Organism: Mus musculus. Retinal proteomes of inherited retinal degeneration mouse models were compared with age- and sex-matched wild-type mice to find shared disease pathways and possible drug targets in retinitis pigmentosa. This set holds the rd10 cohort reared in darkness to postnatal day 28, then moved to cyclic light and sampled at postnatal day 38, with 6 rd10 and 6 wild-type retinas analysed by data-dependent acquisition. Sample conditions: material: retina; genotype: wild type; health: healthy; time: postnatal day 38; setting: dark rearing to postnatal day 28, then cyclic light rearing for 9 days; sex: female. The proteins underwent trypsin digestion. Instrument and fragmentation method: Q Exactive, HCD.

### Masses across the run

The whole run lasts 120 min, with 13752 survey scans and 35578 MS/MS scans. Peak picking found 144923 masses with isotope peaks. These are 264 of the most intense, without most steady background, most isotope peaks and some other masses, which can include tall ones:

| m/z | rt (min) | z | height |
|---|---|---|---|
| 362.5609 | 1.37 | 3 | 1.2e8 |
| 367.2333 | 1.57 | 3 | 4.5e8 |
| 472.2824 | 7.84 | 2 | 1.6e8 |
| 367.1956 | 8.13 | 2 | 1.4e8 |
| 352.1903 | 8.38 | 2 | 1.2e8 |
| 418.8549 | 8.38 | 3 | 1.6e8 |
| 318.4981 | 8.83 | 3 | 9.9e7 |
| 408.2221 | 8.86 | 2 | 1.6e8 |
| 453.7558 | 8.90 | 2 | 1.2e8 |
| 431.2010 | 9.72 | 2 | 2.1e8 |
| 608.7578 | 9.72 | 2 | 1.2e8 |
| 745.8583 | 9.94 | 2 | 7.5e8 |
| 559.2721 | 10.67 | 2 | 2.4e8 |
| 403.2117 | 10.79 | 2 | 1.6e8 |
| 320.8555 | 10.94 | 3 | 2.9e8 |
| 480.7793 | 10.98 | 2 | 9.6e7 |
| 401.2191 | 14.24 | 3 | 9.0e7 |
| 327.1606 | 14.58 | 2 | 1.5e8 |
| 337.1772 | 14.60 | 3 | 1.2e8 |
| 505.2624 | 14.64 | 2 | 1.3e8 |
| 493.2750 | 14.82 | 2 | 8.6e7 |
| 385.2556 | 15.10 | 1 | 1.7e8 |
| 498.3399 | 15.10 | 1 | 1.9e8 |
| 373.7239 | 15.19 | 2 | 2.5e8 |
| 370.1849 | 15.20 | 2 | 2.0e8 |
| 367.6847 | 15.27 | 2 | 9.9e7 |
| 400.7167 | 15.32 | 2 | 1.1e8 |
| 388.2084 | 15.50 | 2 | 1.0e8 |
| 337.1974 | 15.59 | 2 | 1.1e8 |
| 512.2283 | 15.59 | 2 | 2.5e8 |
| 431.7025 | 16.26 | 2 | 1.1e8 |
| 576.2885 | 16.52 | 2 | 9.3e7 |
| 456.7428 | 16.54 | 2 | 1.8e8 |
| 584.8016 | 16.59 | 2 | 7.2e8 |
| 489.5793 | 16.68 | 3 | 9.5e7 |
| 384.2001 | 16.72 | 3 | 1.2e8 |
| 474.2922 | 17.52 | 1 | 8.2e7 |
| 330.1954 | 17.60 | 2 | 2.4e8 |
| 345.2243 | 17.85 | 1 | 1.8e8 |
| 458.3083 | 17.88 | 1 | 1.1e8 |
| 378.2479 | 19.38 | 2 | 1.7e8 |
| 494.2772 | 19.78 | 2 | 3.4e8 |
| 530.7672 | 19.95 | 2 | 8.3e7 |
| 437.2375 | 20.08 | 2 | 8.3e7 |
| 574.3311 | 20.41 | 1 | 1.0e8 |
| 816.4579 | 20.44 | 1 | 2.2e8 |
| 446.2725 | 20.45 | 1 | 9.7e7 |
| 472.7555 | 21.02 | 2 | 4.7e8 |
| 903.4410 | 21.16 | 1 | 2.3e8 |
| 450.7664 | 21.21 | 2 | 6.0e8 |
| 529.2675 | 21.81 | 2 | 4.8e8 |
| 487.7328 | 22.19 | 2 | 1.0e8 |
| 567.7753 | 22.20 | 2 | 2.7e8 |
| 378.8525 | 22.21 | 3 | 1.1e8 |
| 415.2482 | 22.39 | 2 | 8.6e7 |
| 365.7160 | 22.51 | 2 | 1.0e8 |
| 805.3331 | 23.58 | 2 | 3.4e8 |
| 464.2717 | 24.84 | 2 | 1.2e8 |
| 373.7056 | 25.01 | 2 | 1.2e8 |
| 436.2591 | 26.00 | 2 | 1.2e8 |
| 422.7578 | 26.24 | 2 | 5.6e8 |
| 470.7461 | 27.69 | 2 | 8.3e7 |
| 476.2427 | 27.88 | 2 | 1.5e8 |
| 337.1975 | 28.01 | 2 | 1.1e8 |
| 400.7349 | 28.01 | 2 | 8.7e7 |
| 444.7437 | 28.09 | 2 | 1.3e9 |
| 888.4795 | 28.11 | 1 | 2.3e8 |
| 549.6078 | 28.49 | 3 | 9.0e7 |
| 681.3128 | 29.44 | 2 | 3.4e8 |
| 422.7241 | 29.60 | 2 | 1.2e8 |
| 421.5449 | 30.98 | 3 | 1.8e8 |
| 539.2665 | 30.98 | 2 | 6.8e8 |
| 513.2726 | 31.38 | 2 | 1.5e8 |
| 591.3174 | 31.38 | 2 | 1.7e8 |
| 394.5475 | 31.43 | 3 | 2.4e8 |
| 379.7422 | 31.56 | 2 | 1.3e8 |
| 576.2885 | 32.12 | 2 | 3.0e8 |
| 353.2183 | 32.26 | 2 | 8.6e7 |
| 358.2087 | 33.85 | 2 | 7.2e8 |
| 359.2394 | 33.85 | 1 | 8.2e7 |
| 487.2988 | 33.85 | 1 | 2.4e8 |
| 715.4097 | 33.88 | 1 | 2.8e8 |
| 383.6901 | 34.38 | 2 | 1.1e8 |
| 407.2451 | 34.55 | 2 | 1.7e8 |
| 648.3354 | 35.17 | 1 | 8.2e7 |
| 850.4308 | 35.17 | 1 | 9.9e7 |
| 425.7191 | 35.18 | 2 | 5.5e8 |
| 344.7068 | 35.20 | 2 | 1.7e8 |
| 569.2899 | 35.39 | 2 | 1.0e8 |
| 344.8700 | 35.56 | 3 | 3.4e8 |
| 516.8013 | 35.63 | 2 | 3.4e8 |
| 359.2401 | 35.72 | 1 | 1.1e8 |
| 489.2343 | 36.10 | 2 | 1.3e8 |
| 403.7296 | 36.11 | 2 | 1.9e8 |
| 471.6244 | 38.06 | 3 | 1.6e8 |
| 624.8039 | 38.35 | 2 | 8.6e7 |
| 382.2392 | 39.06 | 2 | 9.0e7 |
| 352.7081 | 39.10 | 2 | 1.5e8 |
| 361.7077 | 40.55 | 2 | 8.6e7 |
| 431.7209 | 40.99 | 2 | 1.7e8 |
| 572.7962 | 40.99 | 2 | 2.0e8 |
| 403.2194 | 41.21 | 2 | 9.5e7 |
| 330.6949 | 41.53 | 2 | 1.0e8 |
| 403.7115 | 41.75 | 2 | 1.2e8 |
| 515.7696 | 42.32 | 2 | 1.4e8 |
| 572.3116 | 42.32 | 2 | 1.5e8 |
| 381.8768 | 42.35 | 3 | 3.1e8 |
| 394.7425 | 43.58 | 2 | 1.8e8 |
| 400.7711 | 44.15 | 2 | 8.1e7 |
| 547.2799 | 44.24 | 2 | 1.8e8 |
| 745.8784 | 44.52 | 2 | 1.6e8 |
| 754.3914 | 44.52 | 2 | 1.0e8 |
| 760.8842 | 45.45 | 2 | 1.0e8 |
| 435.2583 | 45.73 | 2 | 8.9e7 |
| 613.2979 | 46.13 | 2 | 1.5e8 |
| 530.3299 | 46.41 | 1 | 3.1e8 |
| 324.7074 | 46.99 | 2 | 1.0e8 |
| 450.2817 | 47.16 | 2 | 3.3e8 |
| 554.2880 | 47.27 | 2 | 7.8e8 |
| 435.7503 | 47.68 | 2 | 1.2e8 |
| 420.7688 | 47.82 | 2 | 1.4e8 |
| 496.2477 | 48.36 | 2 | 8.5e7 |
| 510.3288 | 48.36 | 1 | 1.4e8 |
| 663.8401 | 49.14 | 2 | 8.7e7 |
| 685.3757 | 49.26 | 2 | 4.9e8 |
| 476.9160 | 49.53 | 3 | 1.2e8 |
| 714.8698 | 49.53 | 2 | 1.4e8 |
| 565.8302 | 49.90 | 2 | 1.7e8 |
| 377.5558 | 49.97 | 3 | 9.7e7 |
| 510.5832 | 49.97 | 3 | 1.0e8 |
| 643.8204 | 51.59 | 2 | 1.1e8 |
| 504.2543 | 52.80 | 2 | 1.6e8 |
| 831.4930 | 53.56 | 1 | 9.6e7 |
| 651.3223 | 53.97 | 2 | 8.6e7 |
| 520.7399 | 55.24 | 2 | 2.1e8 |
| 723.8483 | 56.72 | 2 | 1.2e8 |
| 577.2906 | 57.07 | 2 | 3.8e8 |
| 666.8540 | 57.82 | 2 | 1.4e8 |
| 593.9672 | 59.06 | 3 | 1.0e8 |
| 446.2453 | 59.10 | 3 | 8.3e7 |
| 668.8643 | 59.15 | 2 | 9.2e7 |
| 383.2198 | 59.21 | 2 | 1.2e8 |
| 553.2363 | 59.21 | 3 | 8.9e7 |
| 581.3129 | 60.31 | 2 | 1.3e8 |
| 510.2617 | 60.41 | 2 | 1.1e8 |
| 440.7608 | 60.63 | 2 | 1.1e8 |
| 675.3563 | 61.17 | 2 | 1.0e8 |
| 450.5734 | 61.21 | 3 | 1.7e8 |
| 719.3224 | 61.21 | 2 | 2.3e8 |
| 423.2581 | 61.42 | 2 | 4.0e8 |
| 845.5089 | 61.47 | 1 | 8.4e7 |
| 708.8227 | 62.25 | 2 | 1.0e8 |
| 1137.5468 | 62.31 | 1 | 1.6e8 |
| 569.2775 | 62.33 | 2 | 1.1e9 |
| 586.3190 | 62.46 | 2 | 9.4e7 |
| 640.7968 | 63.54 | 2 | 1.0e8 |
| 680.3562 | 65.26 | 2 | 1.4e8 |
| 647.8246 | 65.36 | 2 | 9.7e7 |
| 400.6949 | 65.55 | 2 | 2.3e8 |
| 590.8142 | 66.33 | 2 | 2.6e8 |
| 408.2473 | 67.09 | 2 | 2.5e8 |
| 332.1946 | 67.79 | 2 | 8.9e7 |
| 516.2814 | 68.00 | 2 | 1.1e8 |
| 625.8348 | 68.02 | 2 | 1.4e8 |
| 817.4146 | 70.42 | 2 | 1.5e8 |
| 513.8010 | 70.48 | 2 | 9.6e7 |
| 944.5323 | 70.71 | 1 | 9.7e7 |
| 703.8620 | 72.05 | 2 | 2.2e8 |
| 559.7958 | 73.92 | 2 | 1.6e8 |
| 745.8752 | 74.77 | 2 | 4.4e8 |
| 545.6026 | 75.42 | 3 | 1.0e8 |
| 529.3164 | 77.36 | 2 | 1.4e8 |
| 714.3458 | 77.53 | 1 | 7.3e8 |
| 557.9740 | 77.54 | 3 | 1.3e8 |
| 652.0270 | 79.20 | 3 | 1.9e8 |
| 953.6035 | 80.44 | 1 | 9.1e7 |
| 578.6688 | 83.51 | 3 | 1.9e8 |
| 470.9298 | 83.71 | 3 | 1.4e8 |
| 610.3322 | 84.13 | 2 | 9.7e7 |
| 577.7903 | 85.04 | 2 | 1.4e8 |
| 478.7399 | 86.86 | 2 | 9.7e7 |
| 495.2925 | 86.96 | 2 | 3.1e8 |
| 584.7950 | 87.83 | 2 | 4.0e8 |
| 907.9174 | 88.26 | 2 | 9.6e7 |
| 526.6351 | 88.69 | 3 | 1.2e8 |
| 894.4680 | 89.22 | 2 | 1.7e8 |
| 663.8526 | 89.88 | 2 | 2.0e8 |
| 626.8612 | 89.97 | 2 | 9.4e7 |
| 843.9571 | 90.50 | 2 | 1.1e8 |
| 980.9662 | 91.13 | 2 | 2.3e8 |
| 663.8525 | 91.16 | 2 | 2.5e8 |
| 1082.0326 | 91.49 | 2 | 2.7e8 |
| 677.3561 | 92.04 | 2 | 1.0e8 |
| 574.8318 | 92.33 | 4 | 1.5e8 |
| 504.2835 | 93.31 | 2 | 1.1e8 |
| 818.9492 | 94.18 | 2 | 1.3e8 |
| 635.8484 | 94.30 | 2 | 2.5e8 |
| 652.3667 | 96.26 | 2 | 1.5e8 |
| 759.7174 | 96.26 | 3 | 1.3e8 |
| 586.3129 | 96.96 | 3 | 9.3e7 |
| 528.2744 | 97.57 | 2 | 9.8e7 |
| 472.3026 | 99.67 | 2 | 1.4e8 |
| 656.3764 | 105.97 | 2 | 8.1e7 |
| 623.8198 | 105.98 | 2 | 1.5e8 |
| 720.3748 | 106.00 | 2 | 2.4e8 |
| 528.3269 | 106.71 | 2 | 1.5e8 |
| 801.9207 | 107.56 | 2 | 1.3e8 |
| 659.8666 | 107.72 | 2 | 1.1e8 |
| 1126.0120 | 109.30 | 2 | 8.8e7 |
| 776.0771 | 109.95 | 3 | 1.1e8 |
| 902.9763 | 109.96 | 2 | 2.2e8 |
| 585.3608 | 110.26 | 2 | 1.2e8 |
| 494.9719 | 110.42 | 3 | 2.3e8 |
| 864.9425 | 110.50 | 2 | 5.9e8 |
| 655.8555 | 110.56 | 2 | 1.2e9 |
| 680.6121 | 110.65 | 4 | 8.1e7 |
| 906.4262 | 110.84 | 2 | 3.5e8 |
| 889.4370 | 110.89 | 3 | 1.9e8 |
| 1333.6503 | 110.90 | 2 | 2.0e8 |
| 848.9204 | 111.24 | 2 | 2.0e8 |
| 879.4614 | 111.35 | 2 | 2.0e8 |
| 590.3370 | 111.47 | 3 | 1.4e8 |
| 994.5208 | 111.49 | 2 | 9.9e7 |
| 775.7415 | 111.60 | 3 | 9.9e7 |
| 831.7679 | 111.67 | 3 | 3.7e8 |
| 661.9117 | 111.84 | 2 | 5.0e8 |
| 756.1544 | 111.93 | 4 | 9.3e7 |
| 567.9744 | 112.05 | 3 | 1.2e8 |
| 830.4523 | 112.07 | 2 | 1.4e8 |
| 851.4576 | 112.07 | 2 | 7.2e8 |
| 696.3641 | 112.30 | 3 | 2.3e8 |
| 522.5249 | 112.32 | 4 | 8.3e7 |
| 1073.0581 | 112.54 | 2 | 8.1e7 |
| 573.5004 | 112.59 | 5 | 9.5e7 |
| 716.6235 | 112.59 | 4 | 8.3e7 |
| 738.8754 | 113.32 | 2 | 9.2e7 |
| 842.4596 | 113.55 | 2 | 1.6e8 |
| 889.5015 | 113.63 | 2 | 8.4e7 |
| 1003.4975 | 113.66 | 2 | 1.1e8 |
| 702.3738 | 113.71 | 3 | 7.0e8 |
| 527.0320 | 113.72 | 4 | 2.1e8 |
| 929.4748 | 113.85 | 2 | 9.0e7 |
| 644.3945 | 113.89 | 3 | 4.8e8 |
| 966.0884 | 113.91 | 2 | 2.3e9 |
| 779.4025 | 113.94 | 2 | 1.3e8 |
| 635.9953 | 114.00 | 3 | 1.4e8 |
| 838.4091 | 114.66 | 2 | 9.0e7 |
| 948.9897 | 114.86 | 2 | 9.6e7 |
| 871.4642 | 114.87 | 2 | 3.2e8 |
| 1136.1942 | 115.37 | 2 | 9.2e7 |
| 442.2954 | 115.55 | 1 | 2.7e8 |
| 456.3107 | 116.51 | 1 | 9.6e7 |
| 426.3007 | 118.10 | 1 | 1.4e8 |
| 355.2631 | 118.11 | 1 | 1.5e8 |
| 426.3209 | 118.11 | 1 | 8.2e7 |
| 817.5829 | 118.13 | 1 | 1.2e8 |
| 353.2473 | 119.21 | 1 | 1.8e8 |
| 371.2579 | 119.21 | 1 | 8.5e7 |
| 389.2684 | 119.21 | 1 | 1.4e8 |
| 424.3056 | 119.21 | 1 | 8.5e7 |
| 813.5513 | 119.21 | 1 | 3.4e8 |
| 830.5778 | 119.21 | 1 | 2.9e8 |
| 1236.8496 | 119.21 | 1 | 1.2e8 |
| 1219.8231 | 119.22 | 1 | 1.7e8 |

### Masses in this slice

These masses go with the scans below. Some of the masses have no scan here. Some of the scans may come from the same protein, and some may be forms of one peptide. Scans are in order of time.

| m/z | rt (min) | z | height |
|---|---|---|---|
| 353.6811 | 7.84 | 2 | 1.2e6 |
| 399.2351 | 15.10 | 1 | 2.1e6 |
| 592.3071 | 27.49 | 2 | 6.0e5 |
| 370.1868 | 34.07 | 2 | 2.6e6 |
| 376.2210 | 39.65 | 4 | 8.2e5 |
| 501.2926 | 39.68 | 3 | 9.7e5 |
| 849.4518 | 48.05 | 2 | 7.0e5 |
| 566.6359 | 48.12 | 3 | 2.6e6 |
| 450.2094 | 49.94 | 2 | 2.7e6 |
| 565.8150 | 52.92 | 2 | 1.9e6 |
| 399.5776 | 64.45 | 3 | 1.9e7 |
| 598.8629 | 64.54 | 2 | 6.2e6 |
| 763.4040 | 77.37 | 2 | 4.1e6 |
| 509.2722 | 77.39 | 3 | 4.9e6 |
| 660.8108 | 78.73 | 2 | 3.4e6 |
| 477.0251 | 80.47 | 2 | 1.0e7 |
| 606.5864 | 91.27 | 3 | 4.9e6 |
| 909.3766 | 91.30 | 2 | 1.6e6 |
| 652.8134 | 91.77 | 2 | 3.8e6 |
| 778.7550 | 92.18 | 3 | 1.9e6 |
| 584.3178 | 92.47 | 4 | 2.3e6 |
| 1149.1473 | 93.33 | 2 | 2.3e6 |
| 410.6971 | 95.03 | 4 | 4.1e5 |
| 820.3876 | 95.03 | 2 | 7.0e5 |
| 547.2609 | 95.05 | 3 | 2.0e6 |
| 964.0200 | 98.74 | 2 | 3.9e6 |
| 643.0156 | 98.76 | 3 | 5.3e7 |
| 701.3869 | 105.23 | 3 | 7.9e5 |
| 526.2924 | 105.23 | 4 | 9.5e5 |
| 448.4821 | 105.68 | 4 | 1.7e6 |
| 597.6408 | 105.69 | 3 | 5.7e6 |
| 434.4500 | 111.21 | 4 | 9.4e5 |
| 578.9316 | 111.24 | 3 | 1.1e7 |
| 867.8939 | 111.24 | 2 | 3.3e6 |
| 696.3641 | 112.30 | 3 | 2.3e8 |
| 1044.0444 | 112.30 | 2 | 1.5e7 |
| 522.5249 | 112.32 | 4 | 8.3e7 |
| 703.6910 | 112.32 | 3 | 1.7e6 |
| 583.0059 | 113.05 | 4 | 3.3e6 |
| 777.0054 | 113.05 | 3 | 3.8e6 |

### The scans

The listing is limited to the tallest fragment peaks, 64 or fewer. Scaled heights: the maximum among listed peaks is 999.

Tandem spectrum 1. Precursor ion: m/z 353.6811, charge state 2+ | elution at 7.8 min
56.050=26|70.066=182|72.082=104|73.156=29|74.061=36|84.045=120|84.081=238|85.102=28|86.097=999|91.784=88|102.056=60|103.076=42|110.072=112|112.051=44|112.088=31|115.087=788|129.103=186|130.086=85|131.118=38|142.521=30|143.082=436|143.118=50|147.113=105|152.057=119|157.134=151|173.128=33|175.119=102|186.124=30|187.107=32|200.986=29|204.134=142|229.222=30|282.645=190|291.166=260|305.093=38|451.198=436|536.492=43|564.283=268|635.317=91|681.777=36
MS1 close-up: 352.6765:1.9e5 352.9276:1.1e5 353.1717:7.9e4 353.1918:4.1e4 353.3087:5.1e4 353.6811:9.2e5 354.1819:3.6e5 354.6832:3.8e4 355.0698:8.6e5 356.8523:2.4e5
Interpretation: AAIC(+57.02)SGK (almost certain, 99%)
Marked peaks: [(84.081, "K-NH3 immonium"), (86.097, "L/I immonium"), (115.087, "a2"), (129.103, "y1-H2O"), (130.086, "y1-NH3"), (143.082, "b2"), (147.113, "y1"), (186.124, "y2-H2O"), (187.107, "y2-NH3"), (204.134, "y2"), (282.645, "y5 2+"), (291.166, "y3"), (305.093, "internal C(+57.02)SG"), (451.198, "y4"), (564.283, "y5"), (635.317, "y6")]

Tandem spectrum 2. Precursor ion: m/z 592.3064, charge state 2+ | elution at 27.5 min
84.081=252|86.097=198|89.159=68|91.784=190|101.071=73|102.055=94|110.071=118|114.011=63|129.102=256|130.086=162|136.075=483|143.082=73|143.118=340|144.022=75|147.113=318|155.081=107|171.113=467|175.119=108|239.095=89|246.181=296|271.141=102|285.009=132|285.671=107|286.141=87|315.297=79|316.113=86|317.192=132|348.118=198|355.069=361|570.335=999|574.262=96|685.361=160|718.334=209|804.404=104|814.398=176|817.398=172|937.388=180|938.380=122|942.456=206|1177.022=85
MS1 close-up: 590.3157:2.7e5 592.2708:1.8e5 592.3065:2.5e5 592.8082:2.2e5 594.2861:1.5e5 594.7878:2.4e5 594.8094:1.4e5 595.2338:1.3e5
Interpretation: VAAGAEDPGVAAR (almost certain, 99%)
Marked peaks: [(102.055, "E immonium"), (143.118, "a2"), (171.113, "b2"), (175.119, "y1"), (271.141, "internal AAGA"), (285.671, "y6 2+"), (316.113, "internal AED"), (317.192, "y3"), (570.335, "y6"), (685.361, "y7"), (814.398, "y8"), (942.456, "y10")]

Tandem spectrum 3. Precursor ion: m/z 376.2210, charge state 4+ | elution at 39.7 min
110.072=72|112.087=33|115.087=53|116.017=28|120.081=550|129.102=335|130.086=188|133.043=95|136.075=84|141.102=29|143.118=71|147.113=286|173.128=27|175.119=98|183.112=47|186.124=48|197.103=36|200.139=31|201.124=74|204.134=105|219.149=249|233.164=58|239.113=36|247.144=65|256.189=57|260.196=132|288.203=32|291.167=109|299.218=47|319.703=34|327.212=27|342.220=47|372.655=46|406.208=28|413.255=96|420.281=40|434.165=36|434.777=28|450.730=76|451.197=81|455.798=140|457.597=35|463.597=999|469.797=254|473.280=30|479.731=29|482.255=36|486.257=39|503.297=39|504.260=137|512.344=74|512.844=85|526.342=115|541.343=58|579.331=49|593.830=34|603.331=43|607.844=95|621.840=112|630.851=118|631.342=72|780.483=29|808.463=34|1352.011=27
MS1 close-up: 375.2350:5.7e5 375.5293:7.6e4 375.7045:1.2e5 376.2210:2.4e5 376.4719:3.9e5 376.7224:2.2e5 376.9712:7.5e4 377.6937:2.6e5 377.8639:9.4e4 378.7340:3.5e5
Against scan 1, this peptide measures about 795.51 Da heavier. Recurring here: that scan's y1, y2, y3 and y4.
Interpretation: IGRLVTRAAIC(+57.02)SGK (almost certain, 99%)
Marked peaks: [(112.087, "R-NH3 immonium"), (129.102, "y1-H2O"), (130.086, "y1-NH3"), (133.043, "C(cam) immonium"), (143.118, "a2"), (147.113, "y1"), (186.124, "y2-H2O"), (204.134, "y2"), (291.167, "y3"), (299.218, "a3"), (327.212, "b3"), (434.165, "y4-NH3"), (451.197, "y4"), (463.597, "y13 3+"), (469.797, "b9 2+"), (482.255, "y9 2+"), (526.342, "b10 2+"), (579.331, "y11-H2O 2+")]

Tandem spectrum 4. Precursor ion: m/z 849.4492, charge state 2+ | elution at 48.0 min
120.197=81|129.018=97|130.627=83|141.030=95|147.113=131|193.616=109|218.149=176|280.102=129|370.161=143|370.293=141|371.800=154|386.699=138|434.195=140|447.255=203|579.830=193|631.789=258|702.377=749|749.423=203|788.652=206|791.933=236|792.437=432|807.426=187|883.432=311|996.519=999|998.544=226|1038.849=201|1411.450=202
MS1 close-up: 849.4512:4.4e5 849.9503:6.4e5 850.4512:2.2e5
Interpretation: DGRGAAQNIIPASTGAAK (highly likely, 90%)
Marked peaks: [(147.113, "y1"), (218.149, "y2"), (447.255, "y5"), (702.377, "y8"), (791.933, "y17 2+"), (792.437, "y17 2+ isotope"), (883.432, "b9"), (996.519, "b10")]

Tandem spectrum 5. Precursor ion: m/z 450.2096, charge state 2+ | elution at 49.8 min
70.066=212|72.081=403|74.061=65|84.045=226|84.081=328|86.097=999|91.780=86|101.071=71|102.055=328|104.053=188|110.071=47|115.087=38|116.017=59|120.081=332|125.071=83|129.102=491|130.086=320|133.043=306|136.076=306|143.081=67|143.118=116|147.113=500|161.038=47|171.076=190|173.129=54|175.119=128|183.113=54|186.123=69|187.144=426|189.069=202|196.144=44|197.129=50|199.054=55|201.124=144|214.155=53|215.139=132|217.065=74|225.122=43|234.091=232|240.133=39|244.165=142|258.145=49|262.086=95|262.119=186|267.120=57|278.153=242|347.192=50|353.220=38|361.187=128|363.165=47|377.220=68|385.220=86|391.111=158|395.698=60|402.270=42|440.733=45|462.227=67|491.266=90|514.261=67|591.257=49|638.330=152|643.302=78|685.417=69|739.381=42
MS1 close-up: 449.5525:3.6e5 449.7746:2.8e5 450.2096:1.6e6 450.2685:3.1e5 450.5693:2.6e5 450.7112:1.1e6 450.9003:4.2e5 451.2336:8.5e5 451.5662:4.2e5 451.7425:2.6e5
Interpretation: C(+57.02)TFNVMK (almost certain, 99%)
Marked peaks: [(72.081, "V immonium"), (74.061, "T immonium"), (84.081, "K-NH3 immonium"), (104.053, "M immonium"), (120.081, "F immonium"), (129.102, "y1-H2O"), (130.086, "y1-NH3"), (133.043, "a1"), (147.113, "y1"), (234.091, "a2"), (262.086, "b2"), (278.153, "y2"), (361.187, "y6-H2O 2+"), (363.165, "internal TFN"), (377.220, "y3"), (491.266, "y4"), (638.330, "y5"), (739.381, "y6")]

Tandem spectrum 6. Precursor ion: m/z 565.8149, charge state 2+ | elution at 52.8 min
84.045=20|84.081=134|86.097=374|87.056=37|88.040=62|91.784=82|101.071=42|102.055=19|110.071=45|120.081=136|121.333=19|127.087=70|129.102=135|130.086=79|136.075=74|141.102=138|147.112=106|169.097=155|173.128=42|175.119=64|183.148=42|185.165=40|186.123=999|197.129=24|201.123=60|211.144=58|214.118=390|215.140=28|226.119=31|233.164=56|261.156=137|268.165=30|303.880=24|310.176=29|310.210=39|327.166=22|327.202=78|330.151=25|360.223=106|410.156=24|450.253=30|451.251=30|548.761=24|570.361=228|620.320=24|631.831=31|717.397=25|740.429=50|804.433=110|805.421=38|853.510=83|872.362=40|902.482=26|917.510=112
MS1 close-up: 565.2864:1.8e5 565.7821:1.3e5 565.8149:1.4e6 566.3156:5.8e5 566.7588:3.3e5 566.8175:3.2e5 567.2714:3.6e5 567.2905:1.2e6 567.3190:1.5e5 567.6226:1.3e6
Interpretation: NVLSM(+15.99)PIVNK (almost certain, 99%)
Marked peaks: [(84.081, "K-NH3 immonium"), (86.097, "L/I immonium"), (87.056, "a1"), (129.102, "y1-H2O"), (130.086, "y1-NH3"), (147.112, "y1"), (173.128, "internal LS-CO"), (183.148, "internal PI-CO"), (186.123, "a2"), (201.123, "internal LS"), (211.144, "internal PI"), (214.118, "b2"), (261.156, "y2"), (310.176, "b3-NH3"), (310.210, "internal PIV"), (327.202, "b3"), (360.223, "y3"), (450.253, "y8-H2O 2+"), (570.361, "y5"), (717.397, "y6"), (740.429, "y7-CH4SO"), (804.433, "y7"), (853.510, "y8-CH4SO"), (917.510, "y8")]

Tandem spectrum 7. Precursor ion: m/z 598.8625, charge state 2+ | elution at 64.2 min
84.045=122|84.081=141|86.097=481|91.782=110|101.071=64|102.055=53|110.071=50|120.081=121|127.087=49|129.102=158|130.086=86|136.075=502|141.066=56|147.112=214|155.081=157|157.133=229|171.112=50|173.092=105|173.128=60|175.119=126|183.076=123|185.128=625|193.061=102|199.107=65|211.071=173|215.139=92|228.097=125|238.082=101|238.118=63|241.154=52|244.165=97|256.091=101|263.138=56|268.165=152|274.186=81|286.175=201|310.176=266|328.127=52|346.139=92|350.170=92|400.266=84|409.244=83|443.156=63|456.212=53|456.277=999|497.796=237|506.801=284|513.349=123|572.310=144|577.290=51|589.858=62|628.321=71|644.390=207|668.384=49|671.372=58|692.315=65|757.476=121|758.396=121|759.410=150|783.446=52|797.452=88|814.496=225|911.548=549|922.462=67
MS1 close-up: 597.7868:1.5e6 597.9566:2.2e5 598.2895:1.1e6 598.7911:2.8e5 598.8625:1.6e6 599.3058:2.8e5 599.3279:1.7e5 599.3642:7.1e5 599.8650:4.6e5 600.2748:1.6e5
Interpretation: LATPGLMIRPK (almost certain, 99%)
Marked peaks: [(84.081, "K-NH3 immonium"), (86.097, "L/I immonium"), (127.087, "internal PG-CO"), (129.102, "y1-H2O"), (130.086, "y1-NH3"), (147.112, "y1"), (155.081, "internal PG"), (157.133, "a2"), (171.112, "internal GL"), (173.092, "internal AT"), (185.128, "b2"), (199.107, "internal TP"), (244.165, "y2"), (268.165, "b3-H2O"), (286.175, "b3"), (400.266, "y3"), (456.277, "y8 2+"), (497.796, "y9-H2O 2+"), (506.801, "y9 2+"), (513.349, "y4"), (589.858, "p-H2O 2+"), (644.390, "y5"), (757.476, "y6"), (797.452, "b8"), (814.496, "y7"), (911.548, "y8")]

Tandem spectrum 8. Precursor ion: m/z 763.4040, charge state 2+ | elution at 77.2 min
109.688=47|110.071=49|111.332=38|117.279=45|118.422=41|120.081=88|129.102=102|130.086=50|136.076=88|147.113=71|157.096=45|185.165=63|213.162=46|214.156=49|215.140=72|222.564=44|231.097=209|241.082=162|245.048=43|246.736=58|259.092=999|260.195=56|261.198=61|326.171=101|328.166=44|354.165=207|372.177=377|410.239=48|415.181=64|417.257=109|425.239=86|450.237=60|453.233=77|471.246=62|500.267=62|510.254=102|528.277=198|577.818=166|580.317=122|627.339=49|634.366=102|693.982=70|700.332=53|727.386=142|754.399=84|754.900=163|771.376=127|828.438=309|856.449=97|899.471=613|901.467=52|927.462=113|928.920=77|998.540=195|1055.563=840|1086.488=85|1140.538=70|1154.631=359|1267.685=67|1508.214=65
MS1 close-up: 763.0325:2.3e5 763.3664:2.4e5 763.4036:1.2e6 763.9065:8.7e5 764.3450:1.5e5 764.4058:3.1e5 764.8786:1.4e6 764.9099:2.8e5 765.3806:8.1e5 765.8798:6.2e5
Interpretation: EEIVGVATFYNRK (almost certain, 99%)
Marked peaks: [(120.081, "F immonium"), (129.102, "y1-H2O"), (130.086, "y1-NH3"), (136.076, "Y immonium"), (147.113, "y1"), (157.096, "internal VG"), (185.165, "internal IV-CO"), (213.162, "internal IV"), (231.097, "a2"), (241.082, "b2-H2O"), (259.092, "b2"), (354.165, "b3-H2O"), (372.177, "b3"), (417.257, "y3"), (450.237, "y7 2+"), (453.233, "b4-H2O"), (471.246, "b4"), (510.254, "b5-H2O"), (528.277, "b5"), (577.818, "y10 2+"), (580.317, "y4"), (627.339, "b6"), (634.366, "y11 2+"), (727.386, "y5"), (754.399, "p-H2O 2+"), (754.900, "p-NH3 2+"), (828.438, "y6"), (899.471, "y7"), (998.540, "y8"), (1055.563, "y9"), (1154.631, "y10")]

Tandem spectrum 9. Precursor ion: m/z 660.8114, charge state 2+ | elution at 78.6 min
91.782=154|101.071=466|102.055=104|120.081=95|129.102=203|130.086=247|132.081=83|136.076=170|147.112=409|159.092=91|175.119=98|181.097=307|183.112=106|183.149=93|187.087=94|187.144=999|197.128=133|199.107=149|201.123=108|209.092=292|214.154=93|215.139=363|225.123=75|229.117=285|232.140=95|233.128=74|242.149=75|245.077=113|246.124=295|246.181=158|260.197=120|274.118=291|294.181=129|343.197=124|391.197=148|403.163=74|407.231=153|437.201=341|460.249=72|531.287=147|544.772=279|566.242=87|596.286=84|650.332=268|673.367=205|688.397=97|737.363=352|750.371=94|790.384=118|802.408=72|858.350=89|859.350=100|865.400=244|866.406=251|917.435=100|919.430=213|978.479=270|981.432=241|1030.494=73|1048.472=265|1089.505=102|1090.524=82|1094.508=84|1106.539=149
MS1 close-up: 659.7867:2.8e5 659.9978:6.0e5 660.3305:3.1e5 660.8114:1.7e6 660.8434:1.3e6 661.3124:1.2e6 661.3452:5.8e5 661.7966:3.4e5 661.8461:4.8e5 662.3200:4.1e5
Interpretation: EPLDESGWM(+15.99)IK (almost certain, 99%)
Marked peaks: [(102.055, "a1"), (129.102, "y1-H2O"), (130.086, "y1-NH3"), (147.112, "y1"), (159.092, "W immonium"), (199.107, "a2"), (209.092, "b2-H2O"), (260.197, "y2"), (407.231, "y3"), (437.201, "b4-H2O"), (566.242, "b5-H2O"), (596.286, "y10 2+"), (650.332, "y5"), (673.367, "y6-CH4SO"), (737.363, "y6"), (802.408, "y7-CH4SO"), (866.406, "y7"), (917.435, "y8-CH4SO"), (981.432, "y8"), (1094.508, "y9")]
Likely co-fragmented peptide: TLQLDNNFEVK (2+), giving b2 215.139, y2 246.181, b3 343.197, y6 750.371, y7 865.400, y9 1106.539

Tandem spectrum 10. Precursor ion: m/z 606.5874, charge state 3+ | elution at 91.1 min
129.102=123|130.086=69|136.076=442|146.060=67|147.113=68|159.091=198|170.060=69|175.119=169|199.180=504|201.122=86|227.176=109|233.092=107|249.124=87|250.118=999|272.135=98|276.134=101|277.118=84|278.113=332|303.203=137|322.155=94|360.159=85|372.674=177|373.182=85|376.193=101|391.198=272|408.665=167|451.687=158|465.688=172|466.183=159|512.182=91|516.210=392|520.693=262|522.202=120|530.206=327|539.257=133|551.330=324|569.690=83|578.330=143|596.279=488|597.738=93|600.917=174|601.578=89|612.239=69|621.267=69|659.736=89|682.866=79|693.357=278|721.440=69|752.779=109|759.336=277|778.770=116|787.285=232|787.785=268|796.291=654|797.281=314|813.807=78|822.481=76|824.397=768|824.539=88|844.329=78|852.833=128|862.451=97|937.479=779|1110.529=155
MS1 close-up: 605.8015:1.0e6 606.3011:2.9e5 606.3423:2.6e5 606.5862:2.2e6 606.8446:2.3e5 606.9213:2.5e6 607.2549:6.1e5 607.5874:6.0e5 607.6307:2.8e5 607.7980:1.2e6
Interpretation: LISWYDNEYGYSNR with a calcium ion in place of two protons (+37.947 Da) (unlocalised) (highly likely, 90%)
Marked peaks: [(136.076, "Y immonium"), (159.091, "W immonium"), (175.119, "y1"), (199.180, "a2"), (227.176, "b2"), (272.135, "y2-NH3"), (376.193, "y3"), (539.257, "y4"), (569.690, "y9-NH3 2+"), (596.279, "y5"), (600.917, "p-NH3 3+"), (659.736, "y10 2+"), (752.779, "y11 2+"), (759.336, "y6"), (787.285, "y12-H2O 2+"), (787.785, "y12-NH3 2+"), (796.291, "y12 2+"), (844.329, "y13-NH3 2+"), (852.833, "y13 2+")]

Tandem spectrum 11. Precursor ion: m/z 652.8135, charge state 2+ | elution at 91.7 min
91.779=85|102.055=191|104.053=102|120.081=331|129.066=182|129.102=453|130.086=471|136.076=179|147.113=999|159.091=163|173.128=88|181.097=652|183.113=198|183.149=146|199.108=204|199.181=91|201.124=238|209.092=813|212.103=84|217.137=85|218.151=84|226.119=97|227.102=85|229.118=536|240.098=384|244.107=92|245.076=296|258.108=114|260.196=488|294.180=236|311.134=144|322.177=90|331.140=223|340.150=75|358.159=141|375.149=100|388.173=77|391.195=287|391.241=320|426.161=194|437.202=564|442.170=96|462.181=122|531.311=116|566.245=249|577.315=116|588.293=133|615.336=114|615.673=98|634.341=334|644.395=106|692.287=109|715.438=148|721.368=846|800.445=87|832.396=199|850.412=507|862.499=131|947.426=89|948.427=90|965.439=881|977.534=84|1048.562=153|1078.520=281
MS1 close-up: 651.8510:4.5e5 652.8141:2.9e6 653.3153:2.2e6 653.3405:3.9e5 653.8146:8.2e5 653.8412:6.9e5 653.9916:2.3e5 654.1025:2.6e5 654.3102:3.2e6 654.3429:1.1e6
Relative to scan 9, the neutral mass is about 16.00 Da lighter. The peaks in common include that scan's y1 and y2. Moved by the same mass: scan 9's y3 to 391.241, y5 to 634.341, y6 to 721.368, y7 to 850.412, y8 to 965.439.
Interpretation: EPLDESGWMIK (almost certain, 99%)
Marked peaks: [(102.055, "a1"), (104.053, "M immonium"), (129.102, "y1-H2O"), (130.086, "y1-NH3"), (147.113, "y1"), (159.091, "W immonium"), (199.108, "a2"), (201.124, "internal LD-CO"), (209.092, "b2-H2O"), (227.102, "b2"), (229.118, "internal LD"), (244.107, "internal GW"), (245.076, "internal DE"), (260.196, "y2"), (322.177, "b3-H2O"), (331.140, "internal SGW"), (340.150, "internal LDE-H2O"), (358.159, "internal LDE"), (375.149, "internal GWM"), (391.241, "y3"), (437.202, "b4-H2O"), (462.181, "internal SGWM"), (566.245, "b5-H2O"), (577.315, "y4"), (588.293, "y10 2+"), (634.341, "y5"), (721.368, "y6"), (832.396, "y7-H2O"), (850.412, "y7"), (947.426, "y8-H2O"), (948.427, "y8-H2O isotope"), (965.439, "y8"), (1078.520, "y9")]

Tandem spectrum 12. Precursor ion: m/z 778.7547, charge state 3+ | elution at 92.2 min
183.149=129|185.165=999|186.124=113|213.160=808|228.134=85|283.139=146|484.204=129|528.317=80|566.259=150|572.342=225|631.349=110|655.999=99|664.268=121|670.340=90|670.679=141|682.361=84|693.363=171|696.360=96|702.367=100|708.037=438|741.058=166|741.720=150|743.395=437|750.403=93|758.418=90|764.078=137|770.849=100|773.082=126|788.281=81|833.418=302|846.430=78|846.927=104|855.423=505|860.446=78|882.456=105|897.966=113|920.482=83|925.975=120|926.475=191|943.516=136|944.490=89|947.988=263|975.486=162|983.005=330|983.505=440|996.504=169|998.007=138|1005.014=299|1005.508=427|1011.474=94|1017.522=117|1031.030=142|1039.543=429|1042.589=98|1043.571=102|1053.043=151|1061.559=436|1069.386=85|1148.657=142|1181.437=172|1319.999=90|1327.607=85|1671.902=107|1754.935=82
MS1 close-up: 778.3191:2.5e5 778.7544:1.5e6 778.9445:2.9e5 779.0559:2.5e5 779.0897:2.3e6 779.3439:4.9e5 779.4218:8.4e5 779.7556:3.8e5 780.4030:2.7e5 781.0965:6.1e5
Interpretation: LVINGKPITIFQERDPTNIK with a calcium ion in place of two protons (+37.947 Da) (unlocalised) (about even, 40%); else other (about even, 60%)
Marked peaks: [(185.165, "a2"), (213.160, "b2"), (572.342, "y5"), (670.340, "y6-NH3"), (708.037, "y18 3+"), (741.058, "y19 3+"), (773.082, "p-NH3 3+"), (846.430, "y14-H2O 2+"), (846.927, "y14-NH3 2+"), (855.423, "y14 2+"), (947.988, "y16 2+"), (996.504, "y17-NH3 2+"), (1005.014, "y17 2+"), (1005.508, "y17 2+ isotope"), (1053.043, "y18-NH3 2+"), (1061.559, "y18 2+")]

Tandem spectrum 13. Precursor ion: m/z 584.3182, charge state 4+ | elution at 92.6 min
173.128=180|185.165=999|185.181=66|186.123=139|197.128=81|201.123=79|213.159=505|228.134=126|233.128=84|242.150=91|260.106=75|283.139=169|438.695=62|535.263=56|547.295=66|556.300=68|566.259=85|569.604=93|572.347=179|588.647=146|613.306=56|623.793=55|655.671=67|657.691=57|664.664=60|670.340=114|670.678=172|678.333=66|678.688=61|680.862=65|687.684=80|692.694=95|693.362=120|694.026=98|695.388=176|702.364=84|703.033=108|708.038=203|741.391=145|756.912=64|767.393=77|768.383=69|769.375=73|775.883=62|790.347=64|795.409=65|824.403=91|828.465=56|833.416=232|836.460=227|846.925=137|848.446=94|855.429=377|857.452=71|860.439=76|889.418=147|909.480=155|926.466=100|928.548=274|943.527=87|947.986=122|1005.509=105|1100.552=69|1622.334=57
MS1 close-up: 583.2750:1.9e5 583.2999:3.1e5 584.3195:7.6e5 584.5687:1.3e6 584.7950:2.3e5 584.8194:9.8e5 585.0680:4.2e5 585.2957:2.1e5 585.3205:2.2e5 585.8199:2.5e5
Interpretation: unknown

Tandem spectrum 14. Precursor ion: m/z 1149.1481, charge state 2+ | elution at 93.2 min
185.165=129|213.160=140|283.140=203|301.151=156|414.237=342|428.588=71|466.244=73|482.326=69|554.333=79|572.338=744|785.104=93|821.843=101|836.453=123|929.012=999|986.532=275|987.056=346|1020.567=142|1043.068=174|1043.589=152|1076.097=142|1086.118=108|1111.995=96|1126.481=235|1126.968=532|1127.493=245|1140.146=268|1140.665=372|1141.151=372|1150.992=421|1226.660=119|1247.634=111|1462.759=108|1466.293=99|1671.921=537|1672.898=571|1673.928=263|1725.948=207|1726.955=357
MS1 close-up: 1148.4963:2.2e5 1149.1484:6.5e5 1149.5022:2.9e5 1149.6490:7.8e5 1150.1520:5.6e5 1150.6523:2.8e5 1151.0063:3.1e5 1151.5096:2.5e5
Interpretation: LVIN(+0.98)GKPITIFQERDPTNIK (highly likely, 90%)
Marked peaks: [(185.165, "a2"), (213.160, "b2"), (301.151, "internal N(+0.98)GK"), (554.333, "y5-H2O"), (572.338, "y5"), (836.453, "y14 2+"), (929.012, "y16 2+"), (986.532, "y17 2+"), (1043.068, "y18 2+"), (1076.097, "b19 2+"), (1140.146, "p-H2O 2+"), (1247.634, "y10"), (1725.948, "b15"), (1726.955, "b15 isotope")]

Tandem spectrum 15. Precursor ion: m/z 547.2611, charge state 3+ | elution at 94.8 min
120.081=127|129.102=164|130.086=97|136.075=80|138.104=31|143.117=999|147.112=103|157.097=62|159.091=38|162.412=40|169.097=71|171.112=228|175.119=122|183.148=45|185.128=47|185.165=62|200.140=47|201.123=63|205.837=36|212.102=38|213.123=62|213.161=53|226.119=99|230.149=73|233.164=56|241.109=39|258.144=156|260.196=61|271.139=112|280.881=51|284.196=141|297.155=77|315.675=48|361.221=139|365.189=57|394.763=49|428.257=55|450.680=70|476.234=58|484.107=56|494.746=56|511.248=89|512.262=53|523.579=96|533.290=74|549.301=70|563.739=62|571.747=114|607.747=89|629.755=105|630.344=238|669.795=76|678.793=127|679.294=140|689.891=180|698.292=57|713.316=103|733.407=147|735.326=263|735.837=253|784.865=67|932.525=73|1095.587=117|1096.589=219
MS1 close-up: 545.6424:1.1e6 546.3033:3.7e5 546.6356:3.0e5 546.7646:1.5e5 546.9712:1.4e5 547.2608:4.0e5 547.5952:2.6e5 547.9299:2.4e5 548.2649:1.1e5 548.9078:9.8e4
Interpretation: AVLVDLEPGTMDSVR + a calcium ion in place of two protons (+37.947 Da) (site open) (highly likely, 90%)
Marked peaks: [(143.117, "a2"), (171.112, "b2"), (175.119, "y1"), (284.196, "b3"), (361.221, "y3"), (450.680, "y8 2+"), (523.579, "y14 3+"), (571.747, "y10 2+"), (669.795, "y12-H2O 2+"), (678.793, "y12 2+"), (679.294, "y12 2+ isotope"), (735.326, "y13 2+"), (784.865, "y14 2+")]

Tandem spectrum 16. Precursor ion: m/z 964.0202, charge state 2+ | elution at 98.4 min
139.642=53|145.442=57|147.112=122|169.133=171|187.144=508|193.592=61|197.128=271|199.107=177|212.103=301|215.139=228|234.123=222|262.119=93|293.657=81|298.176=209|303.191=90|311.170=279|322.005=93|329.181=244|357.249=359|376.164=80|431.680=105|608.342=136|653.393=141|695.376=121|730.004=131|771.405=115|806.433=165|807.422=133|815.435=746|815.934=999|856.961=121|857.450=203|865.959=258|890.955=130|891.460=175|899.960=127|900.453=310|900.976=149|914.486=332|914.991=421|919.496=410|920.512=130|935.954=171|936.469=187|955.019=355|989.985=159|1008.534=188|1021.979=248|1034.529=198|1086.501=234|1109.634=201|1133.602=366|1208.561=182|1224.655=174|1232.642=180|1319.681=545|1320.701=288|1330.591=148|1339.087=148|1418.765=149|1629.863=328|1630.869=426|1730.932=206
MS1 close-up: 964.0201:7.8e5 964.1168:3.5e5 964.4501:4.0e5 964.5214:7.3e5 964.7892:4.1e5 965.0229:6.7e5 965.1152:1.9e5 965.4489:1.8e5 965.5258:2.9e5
Interpretation: VPTPNVSVVDLTC(+57.02)RLEK (almost certain, 99%)
Marked peaks: [(147.112, "y1"), (169.133, "a2"), (197.128, "b2"), (298.176, "b3"), (311.170, "internal PNV"), (608.342, "b6"), (695.376, "b7"), (806.433, "y6"), (815.435, "y14 2+"), (815.934, "y14 2+ isotope"), (856.961, "y15-H2O 2+"), (857.450, "y15-NH3 2+"), (865.959, "y15 2+"), (890.955, "b16 2+"), (891.460, "b16 2+ isotope"), (914.486, "y16 2+"), (914.991, "y16 2+ isotope"), (919.496, "y7"), (955.019, "p-H2O 2+"), (1008.534, "b10"), (1034.529, "y8"), (1133.602, "y9"), (1319.681, "y11"), (1418.765, "y12"), (1629.863, "y14"), (1630.869, "y14 isotope"), (1730.932, "y15")]

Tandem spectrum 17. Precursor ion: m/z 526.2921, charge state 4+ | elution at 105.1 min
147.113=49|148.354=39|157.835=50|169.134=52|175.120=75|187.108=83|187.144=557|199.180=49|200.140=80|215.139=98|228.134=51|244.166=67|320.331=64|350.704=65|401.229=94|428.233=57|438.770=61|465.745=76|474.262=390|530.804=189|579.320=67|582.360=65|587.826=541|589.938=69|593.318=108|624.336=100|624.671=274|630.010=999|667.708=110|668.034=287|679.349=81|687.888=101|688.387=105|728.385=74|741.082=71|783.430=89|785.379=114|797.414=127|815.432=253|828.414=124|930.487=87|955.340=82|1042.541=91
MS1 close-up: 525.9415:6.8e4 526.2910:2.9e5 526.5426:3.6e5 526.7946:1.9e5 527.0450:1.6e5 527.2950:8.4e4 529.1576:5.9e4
Interpretation: TLLRDESLNIFQNLNRR (almost certain, 99%)
Marked peaks: [(175.120, "y1"), (187.144, "a2"), (200.140, "internal LN-CO"), (215.139, "b2"), (228.134, "internal LN"), (428.233, "y3-NH3"), (465.745, "y7-NH3 2+"), (474.262, "y7 2+"), (530.804, "y8 2+"), (579.320, "y9-NH3 2+"), (587.826, "y9 2+"), (630.010, "y15 3+"), (667.708, "y16 3+"), (687.888, "y11 2+"), (688.387, "y11 2+ isotope"), (728.385, "b6"), (783.430, "y6-NH3"), (797.414, "b7-H2O"), (815.432, "b7"), (930.487, "y7-NH3"), (1042.541, "b9")]

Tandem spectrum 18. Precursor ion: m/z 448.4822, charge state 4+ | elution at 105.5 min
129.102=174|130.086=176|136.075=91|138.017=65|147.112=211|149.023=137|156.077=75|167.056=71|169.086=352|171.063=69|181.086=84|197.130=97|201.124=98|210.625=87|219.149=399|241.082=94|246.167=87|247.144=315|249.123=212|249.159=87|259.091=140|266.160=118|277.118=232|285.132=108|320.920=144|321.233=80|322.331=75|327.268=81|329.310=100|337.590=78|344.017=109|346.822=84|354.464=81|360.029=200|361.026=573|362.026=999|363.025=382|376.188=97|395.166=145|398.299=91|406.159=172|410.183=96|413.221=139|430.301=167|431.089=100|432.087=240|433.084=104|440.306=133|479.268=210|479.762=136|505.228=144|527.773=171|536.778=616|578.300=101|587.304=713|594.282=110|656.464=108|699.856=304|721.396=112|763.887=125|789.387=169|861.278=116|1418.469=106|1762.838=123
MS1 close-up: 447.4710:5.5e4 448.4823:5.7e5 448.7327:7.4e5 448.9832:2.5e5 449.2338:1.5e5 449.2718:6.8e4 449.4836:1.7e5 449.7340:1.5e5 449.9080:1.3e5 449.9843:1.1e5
Interpretation: VFEELTDIERQFHK (almost certain, 99%)
Marked peaks: [(129.102, "y1-H2O"), (130.086, "y1-NH3"), (147.112, "y1"), (219.149, "a2"), (247.144, "b2"), (266.160, "y2-H2O"), (376.188, "b3"), (406.159, "internal FEE"), (479.268, "y7 2+"), (505.228, "b4"), (527.773, "y8-H2O 2+"), (536.778, "y8 2+"), (578.300, "y9-H2O 2+"), (587.304, "y9 2+"), (699.856, "y11-NH3 2+"), (763.887, "y12-H2O 2+")]

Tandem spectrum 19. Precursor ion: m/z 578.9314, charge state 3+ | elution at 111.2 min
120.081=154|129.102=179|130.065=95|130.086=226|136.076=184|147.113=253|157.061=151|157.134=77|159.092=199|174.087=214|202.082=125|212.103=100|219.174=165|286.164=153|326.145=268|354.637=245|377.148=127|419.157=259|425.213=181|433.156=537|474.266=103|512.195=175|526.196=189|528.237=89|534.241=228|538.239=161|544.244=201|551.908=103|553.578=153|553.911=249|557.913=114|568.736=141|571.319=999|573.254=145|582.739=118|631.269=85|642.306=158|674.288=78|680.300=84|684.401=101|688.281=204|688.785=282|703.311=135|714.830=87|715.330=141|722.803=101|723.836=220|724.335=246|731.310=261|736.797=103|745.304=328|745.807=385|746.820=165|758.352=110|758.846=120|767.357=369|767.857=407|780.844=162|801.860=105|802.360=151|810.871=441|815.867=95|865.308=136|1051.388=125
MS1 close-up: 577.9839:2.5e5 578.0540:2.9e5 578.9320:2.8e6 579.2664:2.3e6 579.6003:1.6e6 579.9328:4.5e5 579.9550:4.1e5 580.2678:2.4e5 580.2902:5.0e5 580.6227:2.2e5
Interpretation: NSSYFVEWIPNNVK + a calcium ion in place of two protons (+37.947 Da) (site open) (highly likely, 90%)
Marked peaks: [(120.081, "F immonium"), (129.102, "y1-H2O"), (130.086, "y1-NH3"), (136.076, "Y immonium"), (147.113, "y1"), (159.092, "W immonium"), (174.087, "a2"), (202.082, "b2"), (212.103, "internal PN"), (286.164, "y5 2+"), (326.145, "internal PNN"), (425.213, "internal PNNV"), (474.266, "y4"), (571.319, "y5"), (573.254, "p-NH3 3+"), (642.306, "y10 2+"), (680.300, "b6-H2O"), (684.401, "y6"), (714.830, "y11-H2O 2+"), (715.330, "y11-NH3 2+"), (723.836, "y11 2+"), (724.335, "y11 2+ isotope"), (758.352, "y12-H2O 2+"), (758.846, "y12-NH3 2+"), (767.357, "y12 2+"), (767.857, "y12 2+ isotope"), (801.860, "y13-H2O 2+"), (802.360, "y13-NH3 2+"), (810.871, "y13 2+"), (865.308, "b7"), (1051.388, "b8")]

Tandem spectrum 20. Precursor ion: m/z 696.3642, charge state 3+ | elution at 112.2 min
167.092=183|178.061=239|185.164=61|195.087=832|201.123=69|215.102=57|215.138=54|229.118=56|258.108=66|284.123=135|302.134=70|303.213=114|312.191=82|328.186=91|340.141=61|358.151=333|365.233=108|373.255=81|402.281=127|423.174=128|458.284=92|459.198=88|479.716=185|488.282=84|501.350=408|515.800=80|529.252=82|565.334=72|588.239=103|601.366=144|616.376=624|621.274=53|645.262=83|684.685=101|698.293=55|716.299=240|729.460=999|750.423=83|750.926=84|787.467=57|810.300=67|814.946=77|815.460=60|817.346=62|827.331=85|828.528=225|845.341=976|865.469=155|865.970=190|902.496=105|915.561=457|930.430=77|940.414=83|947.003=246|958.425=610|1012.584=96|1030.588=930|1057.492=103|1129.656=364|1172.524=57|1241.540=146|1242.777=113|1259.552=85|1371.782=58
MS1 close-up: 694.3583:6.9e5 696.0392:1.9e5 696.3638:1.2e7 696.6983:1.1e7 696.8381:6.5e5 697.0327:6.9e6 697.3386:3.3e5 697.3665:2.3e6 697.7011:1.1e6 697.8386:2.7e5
Interpretation: GHYTEGAELVDSVLDVVRK (almost certain, 99%)
Marked peaks: [(167.092, "a2"), (195.087, "b2"), (201.123, "internal LD-CO"), (215.102, "internal VD"), (229.118, "internal LD"), (258.108, "internal EGA"), (284.123, "internal VDS-H2O"), (302.134, "internal VDS"), (303.213, "y2"), (328.186, "internal LVD"), (340.141, "b3-H2O"), (358.151, "b3"), (365.233, "y6 2+"), (402.281, "y3"), (423.174, "b8 2+"), (458.284, "y8 2+"), (459.198, "b4"), (479.716, "b9 2+"), (501.350, "y4"), (515.800, "y9 2+"), (529.252, "b10 2+"), (565.334, "y10 2+"), (588.239, "b5"), (616.376, "y5"), (621.274, "b12-H2O 2+"), (645.262, "b6"), (698.293, "b7-H2O"), (716.299, "b7"), (729.460, "y6"), (750.423, "y14 2+"), (750.926, "y14 2+ isotope"), (814.946, "y15 2+"), (817.346, "a8"), (827.331, "b8-H2O"), (828.528, "y7"), (845.341, "b8"), (865.469, "y16 2+"), (865.970, "y16 2+ isotope"), (915.561, "y8"), (930.430, "a9"), (940.414, "b9-H2O"), (947.003, "y17 2+"), (958.425, "b9"), (1012.584, "y9-H2O"), (1030.588, "y9"), (1057.492, "b10"), (1129.656, "y10"), (1172.524, "b11"), (1241.540, "b12-H2O"), (1259.552, "b12"), (1371.782, "y12")]

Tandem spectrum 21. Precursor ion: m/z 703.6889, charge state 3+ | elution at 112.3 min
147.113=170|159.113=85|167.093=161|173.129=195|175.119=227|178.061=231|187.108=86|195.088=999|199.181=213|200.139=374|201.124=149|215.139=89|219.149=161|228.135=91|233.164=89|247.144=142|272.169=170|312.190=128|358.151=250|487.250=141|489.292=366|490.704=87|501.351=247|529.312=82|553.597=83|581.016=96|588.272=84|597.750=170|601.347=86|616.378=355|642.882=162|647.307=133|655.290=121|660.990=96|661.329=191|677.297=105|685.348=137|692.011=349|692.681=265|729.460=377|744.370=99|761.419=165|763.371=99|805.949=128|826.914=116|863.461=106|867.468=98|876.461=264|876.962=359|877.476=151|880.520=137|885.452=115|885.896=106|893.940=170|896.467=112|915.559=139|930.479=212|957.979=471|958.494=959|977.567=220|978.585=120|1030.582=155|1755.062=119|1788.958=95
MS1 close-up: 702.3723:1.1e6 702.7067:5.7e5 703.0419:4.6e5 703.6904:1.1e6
Relative to scan 20, this peptide measures about 21.97 Da heavier. Recurring here: scan 20's b2, b3, y4, y5, y6, y8 and y9. Shifted by that mass, divided by the ion's charge: scan 20's b9 2+ to 490.704, y14 2+ to 761.419, y16 2+ to 876.461, y17 2+ to 957.979.
Interpretation: GHYTEGAELVDSVLDVVRK with a sodium ion in place of a proton (+21.982 Da); the site is not settled (highly likely, 90%)
Marked peaks: [(147.113, "y1"), (167.093, "a2"), (195.088, "b2"), (358.151, "b3"), (490.704, "b9 2+"), (501.351, "y4"), (597.750, "b11 2+"), (616.378, "y5"), (729.460, "y6"), (761.419, "y14 2+"), (876.461, "y16 2+"), (876.962, "y16 2+ isotope"), (915.559, "y8"), (957.979, "y17 2+"), (1030.582, "y9")]

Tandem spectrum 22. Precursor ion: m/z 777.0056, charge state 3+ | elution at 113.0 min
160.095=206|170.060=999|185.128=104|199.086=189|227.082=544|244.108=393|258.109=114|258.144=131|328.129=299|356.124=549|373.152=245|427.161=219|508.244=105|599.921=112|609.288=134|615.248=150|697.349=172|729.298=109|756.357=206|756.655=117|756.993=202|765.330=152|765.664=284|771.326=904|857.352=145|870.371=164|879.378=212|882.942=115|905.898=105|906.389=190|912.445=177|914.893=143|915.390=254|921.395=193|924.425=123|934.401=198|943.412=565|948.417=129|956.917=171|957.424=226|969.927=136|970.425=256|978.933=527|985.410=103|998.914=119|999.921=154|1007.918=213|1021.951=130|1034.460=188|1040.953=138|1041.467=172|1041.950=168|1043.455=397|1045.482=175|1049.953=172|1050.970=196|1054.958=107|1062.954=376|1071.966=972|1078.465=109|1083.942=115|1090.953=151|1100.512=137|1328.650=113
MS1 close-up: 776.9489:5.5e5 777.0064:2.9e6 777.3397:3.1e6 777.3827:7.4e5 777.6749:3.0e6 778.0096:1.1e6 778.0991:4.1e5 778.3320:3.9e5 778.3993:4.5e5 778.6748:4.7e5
Interpretation: WGEAGAEYVVESTGVFTTMEK and a calcium ion in place of two protons (+37.947 Da), position not fixed by the fragments (highly likely, 90%)
Marked peaks: [(244.108, "b2"), (258.109, "internal GEA"), (258.144, "y2-H2O"), (373.152, "b3"), (508.244, "y4"), (609.288, "y5"), (756.357, "y6"), (771.326, "p-NH3 3+"), (870.371, "y15-H2O 2+"), (879.378, "y15 2+"), (905.898, "y16-H2O 2+"), (906.389, "y16-NH3 2+"), (912.445, "y8"), (914.893, "y16 2+"), (915.390, "y16 2+ isotope"), (934.401, "y17-H2O 2+"), (943.412, "y17 2+"), (969.927, "y18-H2O 2+"), (970.425, "y18-NH3 2+"), (978.933, "y18 2+"), (1034.460, "y19-H2O 2+"), (1043.455, "y19 2+"), (1062.954, "y20-H2O 2+"), (1071.966, "y20 2+"), (1100.512, "y10"), (1328.650, "y12")]

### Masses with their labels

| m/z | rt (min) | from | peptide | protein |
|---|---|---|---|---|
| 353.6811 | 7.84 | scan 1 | AAIC(+57.02)SGK | Gapdh |
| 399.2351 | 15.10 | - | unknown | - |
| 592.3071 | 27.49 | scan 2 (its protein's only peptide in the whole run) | VAAGAEDPGVAAR | Fcsk (rests on one peptide) |
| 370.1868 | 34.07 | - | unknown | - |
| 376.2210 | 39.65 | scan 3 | IGRLVTRAAIC(+57.02)SGK | Gapdh |
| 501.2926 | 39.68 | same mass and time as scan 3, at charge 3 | IGRLVTRAAIC(+57.02)SGK | Gapdh |
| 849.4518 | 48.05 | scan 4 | DGRGAAQNIIPASTGAAK | Gapdh |
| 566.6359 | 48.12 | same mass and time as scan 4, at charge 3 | DGRGAAQNIIPASTGAAK | Gapdh |
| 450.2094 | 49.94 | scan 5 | C(+57.02)TFNVMK | Pde6a |
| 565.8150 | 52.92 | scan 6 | NVLSM(+15.99)PIVNK | Pde6a (or a close relative) |
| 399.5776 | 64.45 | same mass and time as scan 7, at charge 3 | LATPGLMIRPK | Atp1b2 |
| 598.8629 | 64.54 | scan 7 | LATPGLMIRPK | Atp1b2 |
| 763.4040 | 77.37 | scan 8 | EEIVGVATFYNRK | Pde6a (or a close relative) |
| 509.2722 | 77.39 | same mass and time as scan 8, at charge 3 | EEIVGVATFYNRK | Pde6a (or a close relative) |
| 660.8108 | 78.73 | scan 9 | EPLDESGWM(+15.99)IK | Pde6a |
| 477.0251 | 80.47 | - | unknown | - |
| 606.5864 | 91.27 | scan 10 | LISWYDNEYGYSNR and a calcium ion in place of two protons (+37.947 Da), position not fixed by the fragments | Gapdh |
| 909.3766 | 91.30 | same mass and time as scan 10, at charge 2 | LISWYDNEYGYSNR plus a calcium ion in place of two protons (+37.947 Da), site not determined | Gapdh |
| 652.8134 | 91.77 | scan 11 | EPLDESGWMIK | Pde6a |
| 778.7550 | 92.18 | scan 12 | LVINGKPITIFQERDPTNIK with a calcium ion in place of two protons (+37.947 Da) (unlocalised) (only a guess) | Gapdh, if the peptide is right |
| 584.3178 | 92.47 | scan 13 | unknown | - |
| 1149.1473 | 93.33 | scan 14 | LVIN(+0.98)GKPITIFQERDPTNIK | Gapdh |
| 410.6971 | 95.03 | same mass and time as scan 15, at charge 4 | AVLVDLEPGTMDSVR, carrying a calcium ion in place of two protons (+37.947 Da) at an undetermined site | Tubb4b (or a close relative) |
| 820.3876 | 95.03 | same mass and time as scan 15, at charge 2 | AVLVDLEPGTMDSVR + a calcium ion in place of two protons (+37.947 Da) (site open) | Tubb4b (or a close relative) |
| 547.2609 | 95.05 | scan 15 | AVLVDLEPGTMDSVR with a calcium ion in place of two protons (+37.947 Da) (unlocalised) | Tubb4b (or a close relative) |
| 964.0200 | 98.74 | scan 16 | VPTPNVSVVDLTC(+57.02)RLEK | Gapdh |
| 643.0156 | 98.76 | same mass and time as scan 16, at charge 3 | VPTPNVSVVDLTC(+57.02)RLEK | Gapdh |
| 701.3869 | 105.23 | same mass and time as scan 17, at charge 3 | TLLRDESLNIFQNLNRR | Pde6a |
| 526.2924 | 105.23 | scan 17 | TLLRDESLNIFQNLNRR | Pde6a |
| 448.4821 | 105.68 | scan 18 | VFEELTDIERQFHK | Pde6a (or a close relative) |
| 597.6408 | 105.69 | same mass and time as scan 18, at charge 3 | VFEELTDIERQFHK | Pde6a (or a close relative) |
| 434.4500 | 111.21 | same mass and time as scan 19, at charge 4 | NSSYFVEWIPNNVK and a calcium ion in place of two protons (+37.947 Da), position not fixed by the fragments | Tubb4b (or a close relative) |
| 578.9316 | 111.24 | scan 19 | NSSYFVEWIPNNVK and a calcium ion in place of two protons (+37.947 Da), position not fixed by the fragments | Tubb4b (or a close relative) |
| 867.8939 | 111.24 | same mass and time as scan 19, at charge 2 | NSSYFVEWIPNNVK, carrying a calcium ion in place of two protons (+37.947 Da) at an undetermined site | Tubb4b (or a close relative) |
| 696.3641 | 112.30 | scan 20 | GHYTEGAELVDSVLDVVRK | Tubb4b (or a close relative) |
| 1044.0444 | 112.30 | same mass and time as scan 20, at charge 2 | GHYTEGAELVDSVLDVVRK | Tubb4b (or a close relative) |
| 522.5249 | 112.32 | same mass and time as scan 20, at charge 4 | GHYTEGAELVDSVLDVVRK | Tubb4b (or a close relative) |
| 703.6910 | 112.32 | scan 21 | GHYTEGAELVDSVLDVVRK and a sodium ion in place of a proton (+21.982 Da), position not fixed by the fragments | Tubb4b (or a close relative) |
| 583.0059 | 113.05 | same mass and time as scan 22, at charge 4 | WGEAGAEYVVESTGVFTTMEK with a calcium ion in place of two protons (+37.947 Da) (unlocalised) | Gapdh |
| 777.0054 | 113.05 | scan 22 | WGEAGAEYVVESTGVFTTMEK with a calcium ion in place of two protons (+37.947 Da) (unlocalised) | Gapdh |

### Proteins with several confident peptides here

- Scans 1, 3, 4, 10, 14, 16 and 22: 7 peptides of Glyceraldehyde-3-phosphate dehydrogenase (Gapdh, P16858). These scans cover residues 12-25, 65-105, 196-213, 233-249 and 308-321 of its 333 residues. Scan 12 may belong here too.
- Scans 5, 6, 8, 9, 11, 17 and 18: 6 peptides of Rod cGMP-specific 3',5'-cyclic phosphodiesterase subunit alpha (Pde6a, P27664). These scans cover residues 77-83, 248-261, 373-393, 395-407 and 637-653 of its 859 residues. 3 of the peptides could also come from a close relative.
- Scans 15, 19, 20 and 21: 3 peptides of Tubulin beta-4B chain (Tubb4b, P68372). These scans cover residues 63-77, 104-122 and 337-350 of its 445 residues. Each could also come from a close relative.